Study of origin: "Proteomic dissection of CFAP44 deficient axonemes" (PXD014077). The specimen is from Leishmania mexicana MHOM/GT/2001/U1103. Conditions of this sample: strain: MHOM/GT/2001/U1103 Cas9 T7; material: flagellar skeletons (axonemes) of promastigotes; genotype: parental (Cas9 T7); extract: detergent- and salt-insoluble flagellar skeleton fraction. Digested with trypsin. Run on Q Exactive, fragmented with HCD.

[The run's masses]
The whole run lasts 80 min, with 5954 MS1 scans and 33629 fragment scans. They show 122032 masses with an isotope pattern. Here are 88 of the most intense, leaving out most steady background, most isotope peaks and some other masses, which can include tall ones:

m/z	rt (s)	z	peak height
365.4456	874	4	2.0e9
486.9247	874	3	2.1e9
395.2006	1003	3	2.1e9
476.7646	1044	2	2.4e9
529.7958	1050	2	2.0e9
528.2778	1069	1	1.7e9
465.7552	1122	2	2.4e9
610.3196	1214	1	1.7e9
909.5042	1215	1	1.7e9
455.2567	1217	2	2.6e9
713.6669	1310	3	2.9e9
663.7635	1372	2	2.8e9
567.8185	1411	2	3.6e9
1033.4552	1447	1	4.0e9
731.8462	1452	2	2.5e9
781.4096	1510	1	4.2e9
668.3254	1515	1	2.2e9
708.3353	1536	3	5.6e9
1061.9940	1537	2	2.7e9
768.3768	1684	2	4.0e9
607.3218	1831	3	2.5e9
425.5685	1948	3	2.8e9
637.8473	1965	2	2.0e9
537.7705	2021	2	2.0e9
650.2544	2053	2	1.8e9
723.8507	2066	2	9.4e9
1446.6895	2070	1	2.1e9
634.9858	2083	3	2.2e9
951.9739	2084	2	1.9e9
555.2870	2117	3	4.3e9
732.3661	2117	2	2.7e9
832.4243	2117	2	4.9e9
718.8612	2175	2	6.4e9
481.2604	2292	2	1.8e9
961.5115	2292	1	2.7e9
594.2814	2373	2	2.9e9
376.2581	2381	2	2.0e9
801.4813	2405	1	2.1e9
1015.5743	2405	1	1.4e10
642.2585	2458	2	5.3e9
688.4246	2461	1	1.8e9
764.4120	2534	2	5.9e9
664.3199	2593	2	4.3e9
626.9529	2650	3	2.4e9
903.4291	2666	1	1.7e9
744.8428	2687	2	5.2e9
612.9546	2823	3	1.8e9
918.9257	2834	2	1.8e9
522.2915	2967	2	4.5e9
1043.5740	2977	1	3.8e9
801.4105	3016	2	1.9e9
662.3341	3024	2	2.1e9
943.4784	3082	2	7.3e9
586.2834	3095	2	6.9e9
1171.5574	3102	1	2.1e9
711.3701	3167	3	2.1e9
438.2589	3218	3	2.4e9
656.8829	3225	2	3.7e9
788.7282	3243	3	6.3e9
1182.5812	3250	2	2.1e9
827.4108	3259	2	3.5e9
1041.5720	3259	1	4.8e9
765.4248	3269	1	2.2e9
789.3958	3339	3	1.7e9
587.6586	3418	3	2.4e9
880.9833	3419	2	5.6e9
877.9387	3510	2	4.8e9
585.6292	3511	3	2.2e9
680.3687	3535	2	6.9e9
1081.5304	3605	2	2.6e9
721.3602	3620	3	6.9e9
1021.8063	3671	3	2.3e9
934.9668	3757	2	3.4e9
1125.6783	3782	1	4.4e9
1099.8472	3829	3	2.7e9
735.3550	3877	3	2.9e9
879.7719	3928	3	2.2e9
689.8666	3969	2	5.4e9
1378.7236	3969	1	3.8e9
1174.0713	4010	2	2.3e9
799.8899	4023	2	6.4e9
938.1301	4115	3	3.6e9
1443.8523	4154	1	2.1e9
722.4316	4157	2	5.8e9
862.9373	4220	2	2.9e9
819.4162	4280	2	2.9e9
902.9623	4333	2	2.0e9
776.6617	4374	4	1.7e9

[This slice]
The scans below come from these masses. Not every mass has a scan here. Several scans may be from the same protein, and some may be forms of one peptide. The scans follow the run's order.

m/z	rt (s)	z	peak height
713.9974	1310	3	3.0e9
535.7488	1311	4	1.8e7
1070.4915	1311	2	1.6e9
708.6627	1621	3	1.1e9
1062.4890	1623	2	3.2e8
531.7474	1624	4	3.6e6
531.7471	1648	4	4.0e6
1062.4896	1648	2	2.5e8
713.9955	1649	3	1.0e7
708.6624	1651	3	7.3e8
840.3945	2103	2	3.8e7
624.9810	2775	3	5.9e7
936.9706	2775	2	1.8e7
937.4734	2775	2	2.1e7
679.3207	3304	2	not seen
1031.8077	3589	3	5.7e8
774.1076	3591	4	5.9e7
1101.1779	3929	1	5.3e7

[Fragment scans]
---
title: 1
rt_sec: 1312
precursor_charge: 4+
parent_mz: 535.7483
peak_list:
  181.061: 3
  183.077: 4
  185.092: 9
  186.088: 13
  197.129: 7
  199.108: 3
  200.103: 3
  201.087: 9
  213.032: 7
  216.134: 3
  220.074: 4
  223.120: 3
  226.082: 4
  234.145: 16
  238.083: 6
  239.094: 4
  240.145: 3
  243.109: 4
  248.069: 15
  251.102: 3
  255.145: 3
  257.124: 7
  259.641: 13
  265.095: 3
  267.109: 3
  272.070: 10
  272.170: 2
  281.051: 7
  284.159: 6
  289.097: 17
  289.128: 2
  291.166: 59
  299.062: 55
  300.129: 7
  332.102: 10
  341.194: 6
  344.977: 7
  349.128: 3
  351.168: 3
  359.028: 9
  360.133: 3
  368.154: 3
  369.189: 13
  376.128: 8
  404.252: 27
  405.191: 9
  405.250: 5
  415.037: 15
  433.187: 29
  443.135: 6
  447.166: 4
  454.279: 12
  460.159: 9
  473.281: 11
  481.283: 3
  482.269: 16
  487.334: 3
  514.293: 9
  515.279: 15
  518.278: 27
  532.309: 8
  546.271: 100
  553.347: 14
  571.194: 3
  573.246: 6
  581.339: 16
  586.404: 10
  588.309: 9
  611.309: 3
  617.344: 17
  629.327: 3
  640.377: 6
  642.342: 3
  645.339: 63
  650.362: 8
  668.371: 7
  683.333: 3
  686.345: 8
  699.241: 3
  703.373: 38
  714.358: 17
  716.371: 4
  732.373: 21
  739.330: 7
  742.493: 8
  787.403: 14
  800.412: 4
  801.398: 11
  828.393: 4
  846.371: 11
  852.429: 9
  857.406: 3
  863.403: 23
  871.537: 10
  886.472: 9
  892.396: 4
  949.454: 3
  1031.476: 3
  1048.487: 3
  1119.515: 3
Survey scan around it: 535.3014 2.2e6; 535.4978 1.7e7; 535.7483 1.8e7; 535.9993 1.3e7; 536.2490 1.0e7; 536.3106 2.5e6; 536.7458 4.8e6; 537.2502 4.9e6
Marked peaks: internal GQ (186.088), internal QA (200.103), y2-H2O (216.134), internal SC[+57.0215]-CO (220.074), y2 (234.145), b2-CH4SO (240.145), internal NQ (243.109), internal SC[+57.0215] (248.069), internal QAG (257.124), internal C[+57.0215]Q (289.097), y3 (291.166), internal GNQ (300.129), internal C[+57.0215]GN (332.102), internal C[+57.0215]QA (360.133), b3-CH4SO (369.189), internal SC[+57.0215]Q (376.128), y4 (404.252), a3 (405.191), b3 (433.187), internal SC[+57.0215]QA (447.166), internal QC[+57.0215]GN (460.159), b4-CH4SO (482.269), y5-H2O (514.293), y5-NH3 (515.279), a4 (518.278), y5 (532.309), b4 (546.271), b5-CH4SO (581.339), a5 (617.344), y6-NH3 (629.327), b5 (645.339), b6-CH4SO (668.371), y7-NH3 (686.345), y7 (703.373), b6-H2O (714.358), b6 (732.373), y8-NH3 (846.371), y8 (863.403), b7 (892.396), y10 (1048.487), y11 (1119.515)
Candidates:
* M[+15.9949]REIVSC[+57.0215]QAGQC[+57.0215]GNQIGSK via the M+1 peak | 95%
Protein: Tubulin beta chain (LMXM_32_0794, E9B3R4)

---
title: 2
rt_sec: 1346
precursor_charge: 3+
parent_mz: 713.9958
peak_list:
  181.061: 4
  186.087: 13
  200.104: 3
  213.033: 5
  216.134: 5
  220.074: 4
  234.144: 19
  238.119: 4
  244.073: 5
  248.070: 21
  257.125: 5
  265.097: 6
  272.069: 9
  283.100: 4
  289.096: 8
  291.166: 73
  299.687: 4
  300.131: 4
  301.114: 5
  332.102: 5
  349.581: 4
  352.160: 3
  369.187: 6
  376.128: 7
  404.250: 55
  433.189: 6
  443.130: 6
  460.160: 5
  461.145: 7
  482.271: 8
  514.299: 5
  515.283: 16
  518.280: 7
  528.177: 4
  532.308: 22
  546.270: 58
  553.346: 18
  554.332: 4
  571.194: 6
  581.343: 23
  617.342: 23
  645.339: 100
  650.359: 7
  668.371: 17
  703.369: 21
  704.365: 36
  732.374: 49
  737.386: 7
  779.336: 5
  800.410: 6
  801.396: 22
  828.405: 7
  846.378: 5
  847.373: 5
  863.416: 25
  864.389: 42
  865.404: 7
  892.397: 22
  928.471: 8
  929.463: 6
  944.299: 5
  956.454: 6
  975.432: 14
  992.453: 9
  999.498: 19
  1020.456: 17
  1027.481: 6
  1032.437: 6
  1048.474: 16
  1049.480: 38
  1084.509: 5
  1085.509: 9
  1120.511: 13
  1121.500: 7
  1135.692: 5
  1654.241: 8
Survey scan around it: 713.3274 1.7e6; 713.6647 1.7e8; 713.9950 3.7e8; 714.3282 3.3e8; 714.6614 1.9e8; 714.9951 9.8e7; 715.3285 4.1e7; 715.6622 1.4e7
Marked peaks: internal GQ (186.087), internal QA (200.104), y2-H2O (216.134), internal SC[+57.0215]-CO (220.074), y2 (234.144), internal SC[+57.0215] (248.070), internal QAG (257.125), internal C[+57.0215]Q (289.096), y3 (291.166), internal GN[+0.9840]Q (301.114), b3-CH4SO (369.187), internal SC[+57.0215]Q (376.128), y4 (404.250), b3 (433.189), internal QC[+57.0215]GN[+0.9840] (461.145), b4-CH4SO (482.271), y5-H2O (514.299), y5-NH3 (515.283), a4 (518.280), y5 (532.308), b4 (546.270), b5-CH4SO (581.343), a5 (617.342), b5 (645.339), b6-CH4SO (668.371), y7 (704.365), b6 (732.374), b7-CH4SO (828.405), y8-H2O (846.378), y8-NH3 (847.373), y8 (864.389), b7 (892.397), y9-NH3 (975.432), y9 (992.453), b8 (1020.456), y10-NH3 (1032.437), y10 (1049.480), y11 (1120.511)
Candidates:
* M[+15.9949]REIVSC[+57.0215]QAGQC[+57.0215]GN[+0.9840]QIGSK | 98%
Protein: Tubulin beta chain (LMXM_32_0794, E9B3R4)

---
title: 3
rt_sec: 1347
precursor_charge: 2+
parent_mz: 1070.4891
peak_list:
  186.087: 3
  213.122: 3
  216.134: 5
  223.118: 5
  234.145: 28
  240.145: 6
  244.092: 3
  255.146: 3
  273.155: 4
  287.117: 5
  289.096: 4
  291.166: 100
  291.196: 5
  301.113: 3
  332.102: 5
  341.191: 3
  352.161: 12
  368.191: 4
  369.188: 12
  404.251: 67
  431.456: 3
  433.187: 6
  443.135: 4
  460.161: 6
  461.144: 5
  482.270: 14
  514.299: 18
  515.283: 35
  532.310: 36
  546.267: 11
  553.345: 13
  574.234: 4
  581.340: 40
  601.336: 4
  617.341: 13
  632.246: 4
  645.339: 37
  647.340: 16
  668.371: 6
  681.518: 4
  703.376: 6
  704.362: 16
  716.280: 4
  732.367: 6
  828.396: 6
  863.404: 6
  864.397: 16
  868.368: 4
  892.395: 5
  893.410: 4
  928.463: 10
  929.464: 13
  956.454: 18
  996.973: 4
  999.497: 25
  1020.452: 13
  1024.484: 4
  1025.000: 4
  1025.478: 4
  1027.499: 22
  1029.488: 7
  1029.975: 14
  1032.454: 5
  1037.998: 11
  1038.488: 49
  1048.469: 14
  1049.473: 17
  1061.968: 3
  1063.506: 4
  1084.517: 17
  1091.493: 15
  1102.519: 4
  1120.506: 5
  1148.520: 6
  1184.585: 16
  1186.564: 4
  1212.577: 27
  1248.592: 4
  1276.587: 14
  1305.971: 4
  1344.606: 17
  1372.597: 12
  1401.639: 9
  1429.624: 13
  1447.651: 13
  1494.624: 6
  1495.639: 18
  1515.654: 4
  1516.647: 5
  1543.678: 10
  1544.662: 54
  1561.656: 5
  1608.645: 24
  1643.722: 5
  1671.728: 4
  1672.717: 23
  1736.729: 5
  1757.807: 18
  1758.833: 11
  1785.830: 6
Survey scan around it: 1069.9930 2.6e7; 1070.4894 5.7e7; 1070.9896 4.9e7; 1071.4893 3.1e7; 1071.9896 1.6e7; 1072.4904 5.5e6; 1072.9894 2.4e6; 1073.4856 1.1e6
Same neutral mass as scan 2, at another charge and at about the same time. Recurring here: scan 2's y2, y3, y4, y5, y7, y8, y10 and y11.
Marked peaks: internal GQ (186.087), y2-H2O (216.134), y2 (234.145), b2-CH4SO (240.145), internal N[+0.9840]Q (244.092), y3-H2O (273.155), b2-NH3 (287.117), internal C[+57.0215]Q (289.096), y3 (291.166), internal GN[+0.9840]Q (301.113), b3-CH4SO (369.188), y4 (404.251), b3 (433.187), internal QC[+57.0215]GN[+0.9840] (461.144), b4-CH4SO (482.270), y5-H2O (514.299), y5-NH3 (515.283), y5 (532.310), b4 (546.267), b5-CH4SO (581.340), a5 (617.341), b5 (645.339), y6 (647.340), b6-CH4SO (668.371), y7 (704.362), b6 (732.367), y8 (864.397), b7 (892.395), y18(2+) (996.973), b8 (1020.452), b9-CH4SO (1027.499), y10-NH3 (1032.454), parent-CH4SO(2+) (1038.488), y10 (1049.473), parent-NH3(2+) (1061.968), a9 (1063.506), b10-CH4SO (1084.517), b9 (1091.493), y11 (1120.506), b10 (1148.520), b11-CH4SO (1212.577), a11 (1248.592), b11 (1276.587), b13-CH4SO (1429.624), y14 (1495.639), b14-CH4SO (1544.662), b14 (1608.645), b15-CH4SO (1672.717), b15 (1736.729)
Candidates:
* M[+15.9949]REIVSC[+57.0215]QAGQC[+57.0215]GN[+0.9840]QIGSK | 99%
Protein: Tubulin beta chain (LMXM_32_0794, E9B3R4)

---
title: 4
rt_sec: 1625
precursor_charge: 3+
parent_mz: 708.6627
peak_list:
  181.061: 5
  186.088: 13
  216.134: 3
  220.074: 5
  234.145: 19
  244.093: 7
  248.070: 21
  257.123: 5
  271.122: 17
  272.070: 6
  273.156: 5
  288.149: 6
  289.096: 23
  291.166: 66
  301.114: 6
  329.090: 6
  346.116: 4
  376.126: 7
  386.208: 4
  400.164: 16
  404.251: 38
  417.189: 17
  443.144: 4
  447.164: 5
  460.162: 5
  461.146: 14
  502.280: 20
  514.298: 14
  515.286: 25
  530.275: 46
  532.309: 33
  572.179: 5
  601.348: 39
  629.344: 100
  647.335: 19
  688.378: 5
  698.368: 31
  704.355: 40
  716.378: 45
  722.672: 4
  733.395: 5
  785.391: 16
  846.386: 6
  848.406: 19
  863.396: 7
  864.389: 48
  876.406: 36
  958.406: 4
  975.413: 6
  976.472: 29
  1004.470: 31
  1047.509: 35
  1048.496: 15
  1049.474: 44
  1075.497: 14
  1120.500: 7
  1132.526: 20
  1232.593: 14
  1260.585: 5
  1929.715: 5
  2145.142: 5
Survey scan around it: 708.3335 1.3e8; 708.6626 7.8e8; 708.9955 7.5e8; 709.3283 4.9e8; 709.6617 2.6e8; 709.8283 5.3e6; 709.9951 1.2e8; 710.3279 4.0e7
Compared with scan 3, the neutral mass is about 16.00 Da lighter. Shared peaks include scan 3's y3, y4, y5, y6, y7, y8, y10 and y11. Shifted by that mass: that scan's b3 to 417.189, b4 to 530.275, b5 to 629.344, b6 to 716.378, b7 to 876.406.
Marked peaks: internal GQ (186.088), y2-H2O (216.134), internal SC[+57.0215]-CO (220.074), y2 (234.145), internal N[+0.9840]Q (244.093), internal SC[+57.0215] (248.070), internal QAG (257.123), b2-NH3 (271.122), y3-H2O (273.156), b2 (288.149), internal C[+57.0215]Q (289.096), y3 (291.166), internal GN[+0.9840]Q (301.114), internal GQC[+57.0215] (346.116), internal SC[+57.0215]Q (376.126), b3-NH3 (400.164), y4 (404.251), b3 (417.189), internal SC[+57.0215]QA (447.164), internal QC[+57.0215]GN[+0.9840] (461.146), a4 (502.280), y5-H2O (514.298), y5-NH3 (515.286), b4 (530.275), y5 (532.309), a5 (601.348), b5 (629.344), y6 (647.335), a6 (688.378), b6-H2O (698.368), y7 (704.355), b6 (716.378), y8-H2O (846.386), a7 (848.406), y8 (864.389), b7 (876.406), y9-NH3 (975.413), a8 (976.472), b8 (1004.470), a9 (1047.509), y10 (1049.474), b9 (1075.497), y11 (1120.500), b10 (1132.526), a11 (1232.593), b11 (1260.585)
Candidates:
* MREIVSC[+57.0215]QAGQC[+57.0215]GN[+0.9840]QIGSK | 99%
Protein: Tubulin beta chain (LMXM_32_0794, E9B3R4)

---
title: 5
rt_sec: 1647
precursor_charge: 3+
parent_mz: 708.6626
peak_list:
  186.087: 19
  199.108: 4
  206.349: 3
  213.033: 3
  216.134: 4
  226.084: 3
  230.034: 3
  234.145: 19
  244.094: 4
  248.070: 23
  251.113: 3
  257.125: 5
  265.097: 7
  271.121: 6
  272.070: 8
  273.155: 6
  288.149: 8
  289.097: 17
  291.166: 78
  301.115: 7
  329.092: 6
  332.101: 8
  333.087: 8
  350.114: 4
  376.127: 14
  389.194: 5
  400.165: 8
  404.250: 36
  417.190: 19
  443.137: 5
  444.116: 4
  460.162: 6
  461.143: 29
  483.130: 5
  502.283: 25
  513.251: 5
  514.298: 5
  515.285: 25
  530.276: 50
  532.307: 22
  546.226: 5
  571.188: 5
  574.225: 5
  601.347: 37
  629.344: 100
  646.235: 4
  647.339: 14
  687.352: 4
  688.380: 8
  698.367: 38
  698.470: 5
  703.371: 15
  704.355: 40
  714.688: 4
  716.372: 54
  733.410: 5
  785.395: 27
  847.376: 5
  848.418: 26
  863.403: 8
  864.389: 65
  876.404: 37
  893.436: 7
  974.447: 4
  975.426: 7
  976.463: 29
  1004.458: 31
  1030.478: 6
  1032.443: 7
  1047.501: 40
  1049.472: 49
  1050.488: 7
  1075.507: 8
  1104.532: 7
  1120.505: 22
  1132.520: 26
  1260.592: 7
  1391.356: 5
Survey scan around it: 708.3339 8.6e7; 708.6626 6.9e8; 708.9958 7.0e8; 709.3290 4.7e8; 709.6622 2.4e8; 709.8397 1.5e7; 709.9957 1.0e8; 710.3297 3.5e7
The same precursor as scan 4 and at about the same time. Recurring here: scan 4's y3, y4, y5, y6, y7, y8, y10 and y11.
Marked peaks: internal GQ (186.087), y2-H2O (216.134), y2 (234.145), internal N[+0.9840]Q (244.094), internal SC[+57.0215] (248.070), b4-NH3(2+) (257.125), b2-NH3 (271.121), y3-H2O (273.155), b2 (288.149), internal C[+57.0215]Q (289.097), y3 (291.166), internal GN[+0.9840]Q (301.115), internal C[+57.0215]GN[+0.9840] (333.087), internal SC[+57.0215]Q (376.127), a3 (389.194), b3-NH3 (400.165), y4 (404.250), b3 (417.190), internal QC[+57.0215]GN[+0.9840] (461.143), a4 (502.283), b4-NH3 (513.251), y5-H2O (514.298), y5-NH3 (515.285), b4 (530.276), y5 (532.307), a5 (601.347), b5 (629.344), y6 (647.339), a6 (688.380), b6-H2O (698.367), y7 (704.355), b6 (716.372), y8-NH3 (847.376), y8 (864.389), b7 (876.404), y9-H2O (974.447), y9-NH3 (975.426), b8 (1004.458), y10-NH3 (1032.443), a9 (1047.501), y10 (1049.472), b9 (1075.507), a10 (1104.532), y11 (1120.505), b10 (1132.520), b11 (1260.592)
Candidates:
* MREIVSC[+57.0215]QAGQC[+57.0215]GN[+0.9840]QIGSK | 99%
Protein: Tubulin beta chain (LMXM_32_0794, E9B3R4)

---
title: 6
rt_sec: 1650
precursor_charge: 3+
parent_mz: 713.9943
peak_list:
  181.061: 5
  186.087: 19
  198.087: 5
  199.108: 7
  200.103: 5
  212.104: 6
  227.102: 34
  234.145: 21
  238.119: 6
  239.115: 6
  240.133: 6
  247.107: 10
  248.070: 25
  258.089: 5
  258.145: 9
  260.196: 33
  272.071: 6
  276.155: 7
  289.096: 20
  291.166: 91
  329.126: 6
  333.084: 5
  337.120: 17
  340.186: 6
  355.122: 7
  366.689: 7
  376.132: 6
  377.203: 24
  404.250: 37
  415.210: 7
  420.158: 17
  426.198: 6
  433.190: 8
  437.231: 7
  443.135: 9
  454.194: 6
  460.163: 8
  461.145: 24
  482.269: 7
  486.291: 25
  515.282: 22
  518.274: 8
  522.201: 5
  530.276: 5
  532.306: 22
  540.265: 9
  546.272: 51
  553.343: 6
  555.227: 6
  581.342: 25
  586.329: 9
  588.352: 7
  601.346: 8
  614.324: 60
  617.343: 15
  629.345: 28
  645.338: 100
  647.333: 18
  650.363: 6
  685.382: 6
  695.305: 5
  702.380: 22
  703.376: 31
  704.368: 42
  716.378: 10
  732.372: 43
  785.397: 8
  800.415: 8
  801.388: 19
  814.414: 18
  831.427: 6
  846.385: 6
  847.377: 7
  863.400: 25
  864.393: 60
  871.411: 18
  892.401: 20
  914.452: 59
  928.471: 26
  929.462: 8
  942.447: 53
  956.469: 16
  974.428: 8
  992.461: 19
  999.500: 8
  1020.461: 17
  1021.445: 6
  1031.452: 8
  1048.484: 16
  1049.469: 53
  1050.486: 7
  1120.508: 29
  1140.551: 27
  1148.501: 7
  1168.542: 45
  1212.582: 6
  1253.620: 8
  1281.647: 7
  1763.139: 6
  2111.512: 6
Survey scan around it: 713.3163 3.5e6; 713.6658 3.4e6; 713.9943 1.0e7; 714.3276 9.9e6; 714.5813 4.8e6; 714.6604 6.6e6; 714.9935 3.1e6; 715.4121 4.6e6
The same neutral mass as scan 3, at another charge, but 5 min later. The peaks in common include scan 3's y2, y3, y4, y5, y6, y8, y10 and y11.
Marked peaks: y2 (234.145), y5-NH3(2+) (258.145), y3 (291.166), internal C[+57.0215]GN[+0.9840] (333.084), b6(2+) (366.689), internal SC[+57.0215]Q (376.132), y4 (404.250), b3 (433.190), internal QC[+57.0215]GN[+0.9840] (461.145), b4-CH4SO (482.269), y5-NH3 (515.282), a4 (518.274), y5 (532.306), b4 (546.272), b5-CH4SO (581.342), a5 (617.343), b5 (645.338), y6 (647.333), b6 (732.372), y8-H2O (846.385), y8 (864.393), b7 (892.401), y9-H2O (974.428), a8 (992.461), b8 (1020.461), y10-H2O (1031.452), y10 (1049.469), y11 (1120.508), b11-CH4SO (1212.582)
Candidates:
* M[+15.9949]REIVSC[+57.0215]QAGQC[+57.0215]GN[+0.9840]QIGSK | 95%
Protein: Tubulin beta chain (LMXM_32_0794, E9B3R4)

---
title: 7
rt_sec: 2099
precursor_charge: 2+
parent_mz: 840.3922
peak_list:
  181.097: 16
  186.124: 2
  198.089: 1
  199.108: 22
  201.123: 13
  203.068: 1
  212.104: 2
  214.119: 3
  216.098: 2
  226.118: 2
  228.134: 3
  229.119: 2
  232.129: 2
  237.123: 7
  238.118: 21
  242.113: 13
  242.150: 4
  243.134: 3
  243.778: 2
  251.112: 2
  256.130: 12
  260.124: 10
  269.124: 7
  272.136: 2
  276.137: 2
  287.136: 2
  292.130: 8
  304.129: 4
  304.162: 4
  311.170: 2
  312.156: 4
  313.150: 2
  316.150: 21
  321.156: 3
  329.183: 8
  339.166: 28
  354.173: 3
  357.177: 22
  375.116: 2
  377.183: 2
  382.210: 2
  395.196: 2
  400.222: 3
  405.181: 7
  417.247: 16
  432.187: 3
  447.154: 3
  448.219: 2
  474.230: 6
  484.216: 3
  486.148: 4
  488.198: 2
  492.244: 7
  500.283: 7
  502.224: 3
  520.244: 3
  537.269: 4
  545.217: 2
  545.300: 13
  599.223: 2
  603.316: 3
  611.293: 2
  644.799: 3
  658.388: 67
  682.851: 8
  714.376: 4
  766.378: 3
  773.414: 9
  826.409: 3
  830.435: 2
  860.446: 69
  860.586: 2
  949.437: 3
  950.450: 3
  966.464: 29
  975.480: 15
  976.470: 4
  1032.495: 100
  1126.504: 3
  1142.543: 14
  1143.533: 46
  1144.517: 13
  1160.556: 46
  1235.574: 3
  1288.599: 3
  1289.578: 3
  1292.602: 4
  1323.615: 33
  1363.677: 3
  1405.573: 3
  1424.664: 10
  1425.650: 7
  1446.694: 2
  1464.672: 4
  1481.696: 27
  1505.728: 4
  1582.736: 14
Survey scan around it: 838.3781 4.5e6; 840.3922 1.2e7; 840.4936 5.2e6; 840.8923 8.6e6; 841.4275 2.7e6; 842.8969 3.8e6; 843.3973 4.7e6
Marked peaks: b2-H2O (181.097), b2 (199.108), internal DL-CO (201.123), internal DS (203.068), a3 (228.134), internal DL (229.119), b3-H2O (238.118), internal TGT-H2O (242.113), internal LQ (242.150), internal LE (243.134), b3 (256.130), internal TGT (260.124), y2-NH3 (287.136), internal YQ (292.130), y2 (304.162), internal SDL (316.150), a4 (329.183), b4-H2O (339.166), b4 (357.177), internal GDSD (375.116), y3-NH3 (400.222), y3 (417.247), a5 (492.244), b5-H2O (502.224), b5 (520.244), y4 (545.300), y5 (658.388), y6 (773.414), y7 (860.446), y8 (975.480), y9 (1032.495), y10-H2O (1142.543), y10-NH3 (1143.533), y10 (1160.556), y11 (1323.615), y12 (1424.664), y13-NH3 (1464.672), y13 (1481.696), y14 (1582.736)
Candidates:
* PTGTYQGDSDLQLER | 99%
Protein: a variant or close relative of Tubulin beta chain (LMXM_32_0794, E9B3R4)

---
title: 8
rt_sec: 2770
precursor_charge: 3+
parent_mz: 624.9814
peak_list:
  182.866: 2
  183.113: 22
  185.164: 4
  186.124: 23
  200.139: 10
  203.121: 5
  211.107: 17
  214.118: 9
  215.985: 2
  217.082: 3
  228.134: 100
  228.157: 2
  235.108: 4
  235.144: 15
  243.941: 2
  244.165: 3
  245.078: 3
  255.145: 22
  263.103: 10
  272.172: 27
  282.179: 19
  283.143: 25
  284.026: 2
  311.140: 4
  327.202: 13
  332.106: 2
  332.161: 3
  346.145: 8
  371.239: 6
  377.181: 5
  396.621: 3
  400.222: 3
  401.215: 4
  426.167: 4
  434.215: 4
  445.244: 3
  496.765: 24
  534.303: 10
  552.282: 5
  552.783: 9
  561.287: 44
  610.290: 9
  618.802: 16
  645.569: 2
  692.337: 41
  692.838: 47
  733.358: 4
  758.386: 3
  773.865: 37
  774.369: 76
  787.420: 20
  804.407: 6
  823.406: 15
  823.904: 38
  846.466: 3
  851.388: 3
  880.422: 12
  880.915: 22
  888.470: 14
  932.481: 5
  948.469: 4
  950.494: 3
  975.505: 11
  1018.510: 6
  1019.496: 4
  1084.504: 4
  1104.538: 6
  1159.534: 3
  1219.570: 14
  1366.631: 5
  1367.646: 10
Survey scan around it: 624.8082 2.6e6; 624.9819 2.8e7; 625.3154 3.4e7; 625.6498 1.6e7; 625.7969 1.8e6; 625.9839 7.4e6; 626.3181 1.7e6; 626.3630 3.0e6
Marked peaks: y3(2+) (186.124), a2 (200.139), b2-NH3 (211.107), internal NV (214.118), internal ES (217.082), b2 (228.134), internal FD-CO (235.108), internal DE (245.078), y2-NH3 (255.145), internal FD (263.103), y2 (272.172), internal YF-CO (283.143), internal YF (311.140), b3 (327.202), internal DES (332.106), y3 (371.239), internal NVY (377.181), internal YFD (426.167), internal GGRY (434.215), y9(2+) (496.765), y4 (534.303), y10-H2O(2+) (552.282), y10(2+) (561.287), y11-NH3(2+) (610.290), y11(2+) (618.802), y12(2+) (692.337), y12(2+) iso1 (692.838), y13(2+) (773.865), y7-NH3 (787.420), y14(2+) (823.406), y15(2+) (880.422), y8-NH3 (888.470), y9-NH3 (975.505), y10-NH3 (1104.538), y11-NH3 (1219.570), y12-NH3 (1366.631)
Candidates:
* INVYFDESTGGRYVPR | 99%
Protein: a variant or close relative of Tubulin beta chain (LMXM_32_0794, E9B3R4)

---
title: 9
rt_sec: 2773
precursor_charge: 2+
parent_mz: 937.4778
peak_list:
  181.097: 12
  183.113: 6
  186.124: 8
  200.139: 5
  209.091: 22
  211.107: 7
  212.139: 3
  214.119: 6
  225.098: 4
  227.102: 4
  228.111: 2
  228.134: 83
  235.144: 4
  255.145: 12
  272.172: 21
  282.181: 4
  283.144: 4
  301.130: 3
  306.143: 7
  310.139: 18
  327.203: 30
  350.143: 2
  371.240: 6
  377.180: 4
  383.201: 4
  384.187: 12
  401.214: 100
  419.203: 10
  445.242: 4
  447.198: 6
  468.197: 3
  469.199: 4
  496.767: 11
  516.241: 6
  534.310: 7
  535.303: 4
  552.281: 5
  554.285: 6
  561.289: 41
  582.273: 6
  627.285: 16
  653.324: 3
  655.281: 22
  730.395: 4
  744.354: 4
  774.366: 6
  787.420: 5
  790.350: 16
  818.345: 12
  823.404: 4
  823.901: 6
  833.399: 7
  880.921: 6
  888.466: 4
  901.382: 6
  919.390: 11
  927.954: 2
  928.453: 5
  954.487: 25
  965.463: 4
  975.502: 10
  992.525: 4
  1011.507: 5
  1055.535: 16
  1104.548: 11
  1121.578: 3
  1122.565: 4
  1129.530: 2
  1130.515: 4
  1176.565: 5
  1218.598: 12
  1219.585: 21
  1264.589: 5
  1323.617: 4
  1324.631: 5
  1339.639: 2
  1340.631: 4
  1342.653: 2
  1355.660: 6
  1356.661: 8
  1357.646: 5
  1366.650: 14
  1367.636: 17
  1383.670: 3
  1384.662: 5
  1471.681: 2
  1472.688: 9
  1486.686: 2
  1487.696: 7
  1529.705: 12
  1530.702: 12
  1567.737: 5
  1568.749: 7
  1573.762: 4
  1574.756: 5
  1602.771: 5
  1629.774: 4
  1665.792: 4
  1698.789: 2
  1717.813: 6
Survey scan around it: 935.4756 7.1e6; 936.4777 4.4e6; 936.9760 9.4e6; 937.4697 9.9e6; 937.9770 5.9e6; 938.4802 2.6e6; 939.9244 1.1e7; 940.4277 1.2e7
Marked peaks: a2 (200.139), b2-NH3 (211.107), b2 (228.134), y2-NH3 (255.145), y2 (272.172), b3 (327.203), y3 (371.240), internal NVY (377.180), y9(2+) (496.767), y4 (534.310), y10-H2O(2+) (552.281), y10(2+) (561.289), y6-NH3 (730.395), y7-NH3 (787.420), y14(2+) (823.404), y14(2+) iso1 (823.901), y8-NH3 (888.466), parent-H2O(2+) (927.954), parent-NH3(2+) (928.453), y9-NH3 (975.502), y9 (992.525), y10-NH3 (1104.548), y10 (1121.578), y11-H2O (1218.598), y11-NH3 (1219.585), b12 (1339.639), y12-NH3 (1366.650), y12 (1383.670), y12 iso1 (1384.662), y13-NH3 (1529.705), y13-NH3 iso1 (1530.702)
Candidates:
* INVYFDESTGGRYVPR via the M+1 peak | 90%
Protein: a variant or close relative of Tubulin beta chain (LMXM_32_0794, E9B3R4)

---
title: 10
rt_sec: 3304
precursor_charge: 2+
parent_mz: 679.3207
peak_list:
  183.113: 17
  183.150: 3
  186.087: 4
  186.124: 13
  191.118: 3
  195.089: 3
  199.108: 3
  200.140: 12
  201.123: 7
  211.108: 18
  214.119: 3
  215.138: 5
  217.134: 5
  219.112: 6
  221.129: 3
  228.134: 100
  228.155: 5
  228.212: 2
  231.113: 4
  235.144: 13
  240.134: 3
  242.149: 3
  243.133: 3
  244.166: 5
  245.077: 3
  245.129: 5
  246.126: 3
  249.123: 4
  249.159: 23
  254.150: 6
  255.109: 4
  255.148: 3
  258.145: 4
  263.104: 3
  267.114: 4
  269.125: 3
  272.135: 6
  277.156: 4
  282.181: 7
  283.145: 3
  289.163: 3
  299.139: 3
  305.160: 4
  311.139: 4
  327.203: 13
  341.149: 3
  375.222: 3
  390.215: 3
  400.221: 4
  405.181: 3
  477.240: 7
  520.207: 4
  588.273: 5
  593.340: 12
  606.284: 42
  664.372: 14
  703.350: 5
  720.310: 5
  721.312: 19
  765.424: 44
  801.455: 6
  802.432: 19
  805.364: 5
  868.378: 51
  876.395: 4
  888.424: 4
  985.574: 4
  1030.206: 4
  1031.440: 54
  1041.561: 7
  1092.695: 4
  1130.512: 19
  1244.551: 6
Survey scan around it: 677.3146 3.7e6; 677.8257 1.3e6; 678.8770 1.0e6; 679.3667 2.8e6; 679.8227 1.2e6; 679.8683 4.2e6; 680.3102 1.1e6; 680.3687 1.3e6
Marked peaks: internal NV-CO (186.124), a2 (200.140), b2-NH3 (211.108), internal NV (214.119), b2 (228.134), internal DE (245.077), internal FD (263.104), y3-NH3 (272.135), internal YF-CO (283.145), y3 (289.163), internal YF (311.139), b3 (327.203), y5 (477.240), y6-H2O (588.273), y6 (606.284), y7 (721.312), y8 (868.378), y9 (1031.440), y10 (1130.512), y11 (1244.551)
Candidates:
* INVYFDESTGGR | 99%
Protein: a variant or close relative of Tubulin beta chain (LMXM_32_0794, E9B3R4)

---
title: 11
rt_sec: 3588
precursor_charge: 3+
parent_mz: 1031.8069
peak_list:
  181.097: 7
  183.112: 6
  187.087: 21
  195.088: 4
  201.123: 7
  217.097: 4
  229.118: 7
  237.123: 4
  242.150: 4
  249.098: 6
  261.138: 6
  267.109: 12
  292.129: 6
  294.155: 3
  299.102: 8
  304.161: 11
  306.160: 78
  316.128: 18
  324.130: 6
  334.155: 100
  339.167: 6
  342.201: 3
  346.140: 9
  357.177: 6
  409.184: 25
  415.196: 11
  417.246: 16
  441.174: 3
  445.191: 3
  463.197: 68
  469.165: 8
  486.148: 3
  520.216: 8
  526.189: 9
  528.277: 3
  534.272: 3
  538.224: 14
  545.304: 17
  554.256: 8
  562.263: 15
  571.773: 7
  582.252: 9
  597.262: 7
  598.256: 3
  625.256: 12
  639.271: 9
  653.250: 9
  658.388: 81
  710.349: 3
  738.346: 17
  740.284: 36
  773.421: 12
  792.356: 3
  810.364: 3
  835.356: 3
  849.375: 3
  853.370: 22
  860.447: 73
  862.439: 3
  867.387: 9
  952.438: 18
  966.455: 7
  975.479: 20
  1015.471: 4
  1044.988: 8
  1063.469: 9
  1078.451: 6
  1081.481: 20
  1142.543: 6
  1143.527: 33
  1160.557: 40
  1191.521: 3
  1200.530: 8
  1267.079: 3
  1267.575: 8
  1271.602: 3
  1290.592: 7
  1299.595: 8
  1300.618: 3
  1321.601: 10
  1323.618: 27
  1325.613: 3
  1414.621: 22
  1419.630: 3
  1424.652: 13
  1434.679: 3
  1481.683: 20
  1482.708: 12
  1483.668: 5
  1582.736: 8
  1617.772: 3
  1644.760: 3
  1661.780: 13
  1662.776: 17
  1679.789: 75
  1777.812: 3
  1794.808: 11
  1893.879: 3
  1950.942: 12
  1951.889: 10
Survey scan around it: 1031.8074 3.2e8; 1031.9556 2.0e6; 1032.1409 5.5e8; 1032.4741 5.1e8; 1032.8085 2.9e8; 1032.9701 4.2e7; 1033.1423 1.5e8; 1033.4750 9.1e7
Compared with scan 7, the neutral mass is about 1413.63 Da heavier. Shared peaks include that scan's y6, y7, y8, y10, y11, y12, y13 and y14.
Marked peaks: internal IS-H2O (183.112), internal HG (195.088), internal IS (201.123), internal EV (229.118), internal LQ (242.150), internal EH-H2O (249.098), internal EH (267.109), internal YQ (292.129), internal HGV (294.155), y2 (304.161), a2 (306.160), internal WE (316.128), internal EHG (324.130), b2 (334.155), internal EVI (342.201), internal DLQ (357.177), internal HGVD (409.184), internal WEV (415.196), y3 (417.246), b3-H2O (445.191), b3 (463.197), internal SDEH (469.165), y4-NH3 (528.277), a4 (534.272), y4 (545.304), b4 (562.263), y10-H2O(2+) (571.773), y5 (658.388), y6 (773.421), y7 (860.447), y8 (975.479), y9-NH3 (1015.471), y10-H2O (1142.543), y10 (1160.557), b10 (1200.530), a11 (1271.602), b11 (1299.595), y11 (1323.618), b12 (1414.621), y12 (1424.652), y13 (1481.683), y14 (1582.736), y15-H2O (1661.780), y15-NH3 (1662.776), y15 (1679.789), y16 (1794.808), y17 (1893.879)
Candidates:
* FWEVISDEHGVDPTGTYQGDSDLQLER | 98%
Protein: a variant or close relative of Tubulin beta chain (LMXM_32_0794, E9B3R4)

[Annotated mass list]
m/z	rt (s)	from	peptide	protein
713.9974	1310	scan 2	M[+15.9949]REIVSC[+57.0215]QAGQC[+57.0215]GN[+0.9840]QIGSK	Tubulin beta chain (E9B3R4)
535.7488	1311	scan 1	M[+15.9949]REIVSC[+57.0215]QAGQC[+57.0215]GNQIGSK via the M+1 peak	Tubulin beta chain (E9B3R4)
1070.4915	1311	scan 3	M[+15.9949]REIVSC[+57.0215]QAGQC[+57.0215]GN[+0.9840]QIGSK	Tubulin beta chain (E9B3R4)
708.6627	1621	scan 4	MREIVSC[+57.0215]QAGQC[+57.0215]GN[+0.9840]QIGSK	Tubulin beta chain (E9B3R4)
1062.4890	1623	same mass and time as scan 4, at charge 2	MREIVSC[+57.0215]QAGQC[+57.0215]GN[+0.9840]QIGSK	Tubulin beta chain (E9B3R4)
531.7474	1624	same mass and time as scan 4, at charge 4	MREIVSC[+57.0215]QAGQC[+57.0215]GN[+0.9840]QIGSK	Tubulin beta chain (E9B3R4)
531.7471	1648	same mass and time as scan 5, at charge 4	MREIVSC[+57.0215]QAGQC[+57.0215]GN[+0.9840]QIGSK	Tubulin beta chain (E9B3R4)
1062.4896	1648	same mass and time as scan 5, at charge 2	MREIVSC[+57.0215]QAGQC[+57.0215]GN[+0.9840]QIGSK	Tubulin beta chain (E9B3R4)
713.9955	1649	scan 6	M[+15.9949]REIVSC[+57.0215]QAGQC[+57.0215]GN[+0.9840]QIGSK	Tubulin beta chain (E9B3R4)
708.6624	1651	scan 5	MREIVSC[+57.0215]QAGQC[+57.0215]GN[+0.9840]QIGSK	Tubulin beta chain (E9B3R4)
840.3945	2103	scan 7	PTGTYQGDSDLQLER	a variant or close relative of Tubulin beta chain (E9B3R4)
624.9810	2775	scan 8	INVYFDESTGGRYVPR	a variant or close relative of Tubulin beta chain (E9B3R4)
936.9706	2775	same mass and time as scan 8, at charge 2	INVYFDESTGGRYVPR	a variant or close relative of Tubulin beta chain (E9B3R4)
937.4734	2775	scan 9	INVYFDESTGGRYVPR via the M+1 peak	a variant or close relative of Tubulin beta chain (E9B3R4)
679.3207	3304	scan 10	INVYFDESTGGR	a variant or close relative of Tubulin beta chain (E9B3R4)
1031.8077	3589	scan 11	FWEVISDEHGVDPTGTYQGDSDLQLER	a variant or close relative of Tubulin beta chain (E9B3R4)
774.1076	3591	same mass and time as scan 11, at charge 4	FWEVISDEHGVDPTGTYQGDSDLQLER	a variant or close relative of Tubulin beta chain (E9B3R4)
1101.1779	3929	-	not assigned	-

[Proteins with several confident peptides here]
- Scans 1, 2, 3, 4, 5, 6, 7, 8, 9, 10 and 11: 5 peptides of Tubulin beta chain (LMXM_32_0794, E9B3R4) or of its close relatives.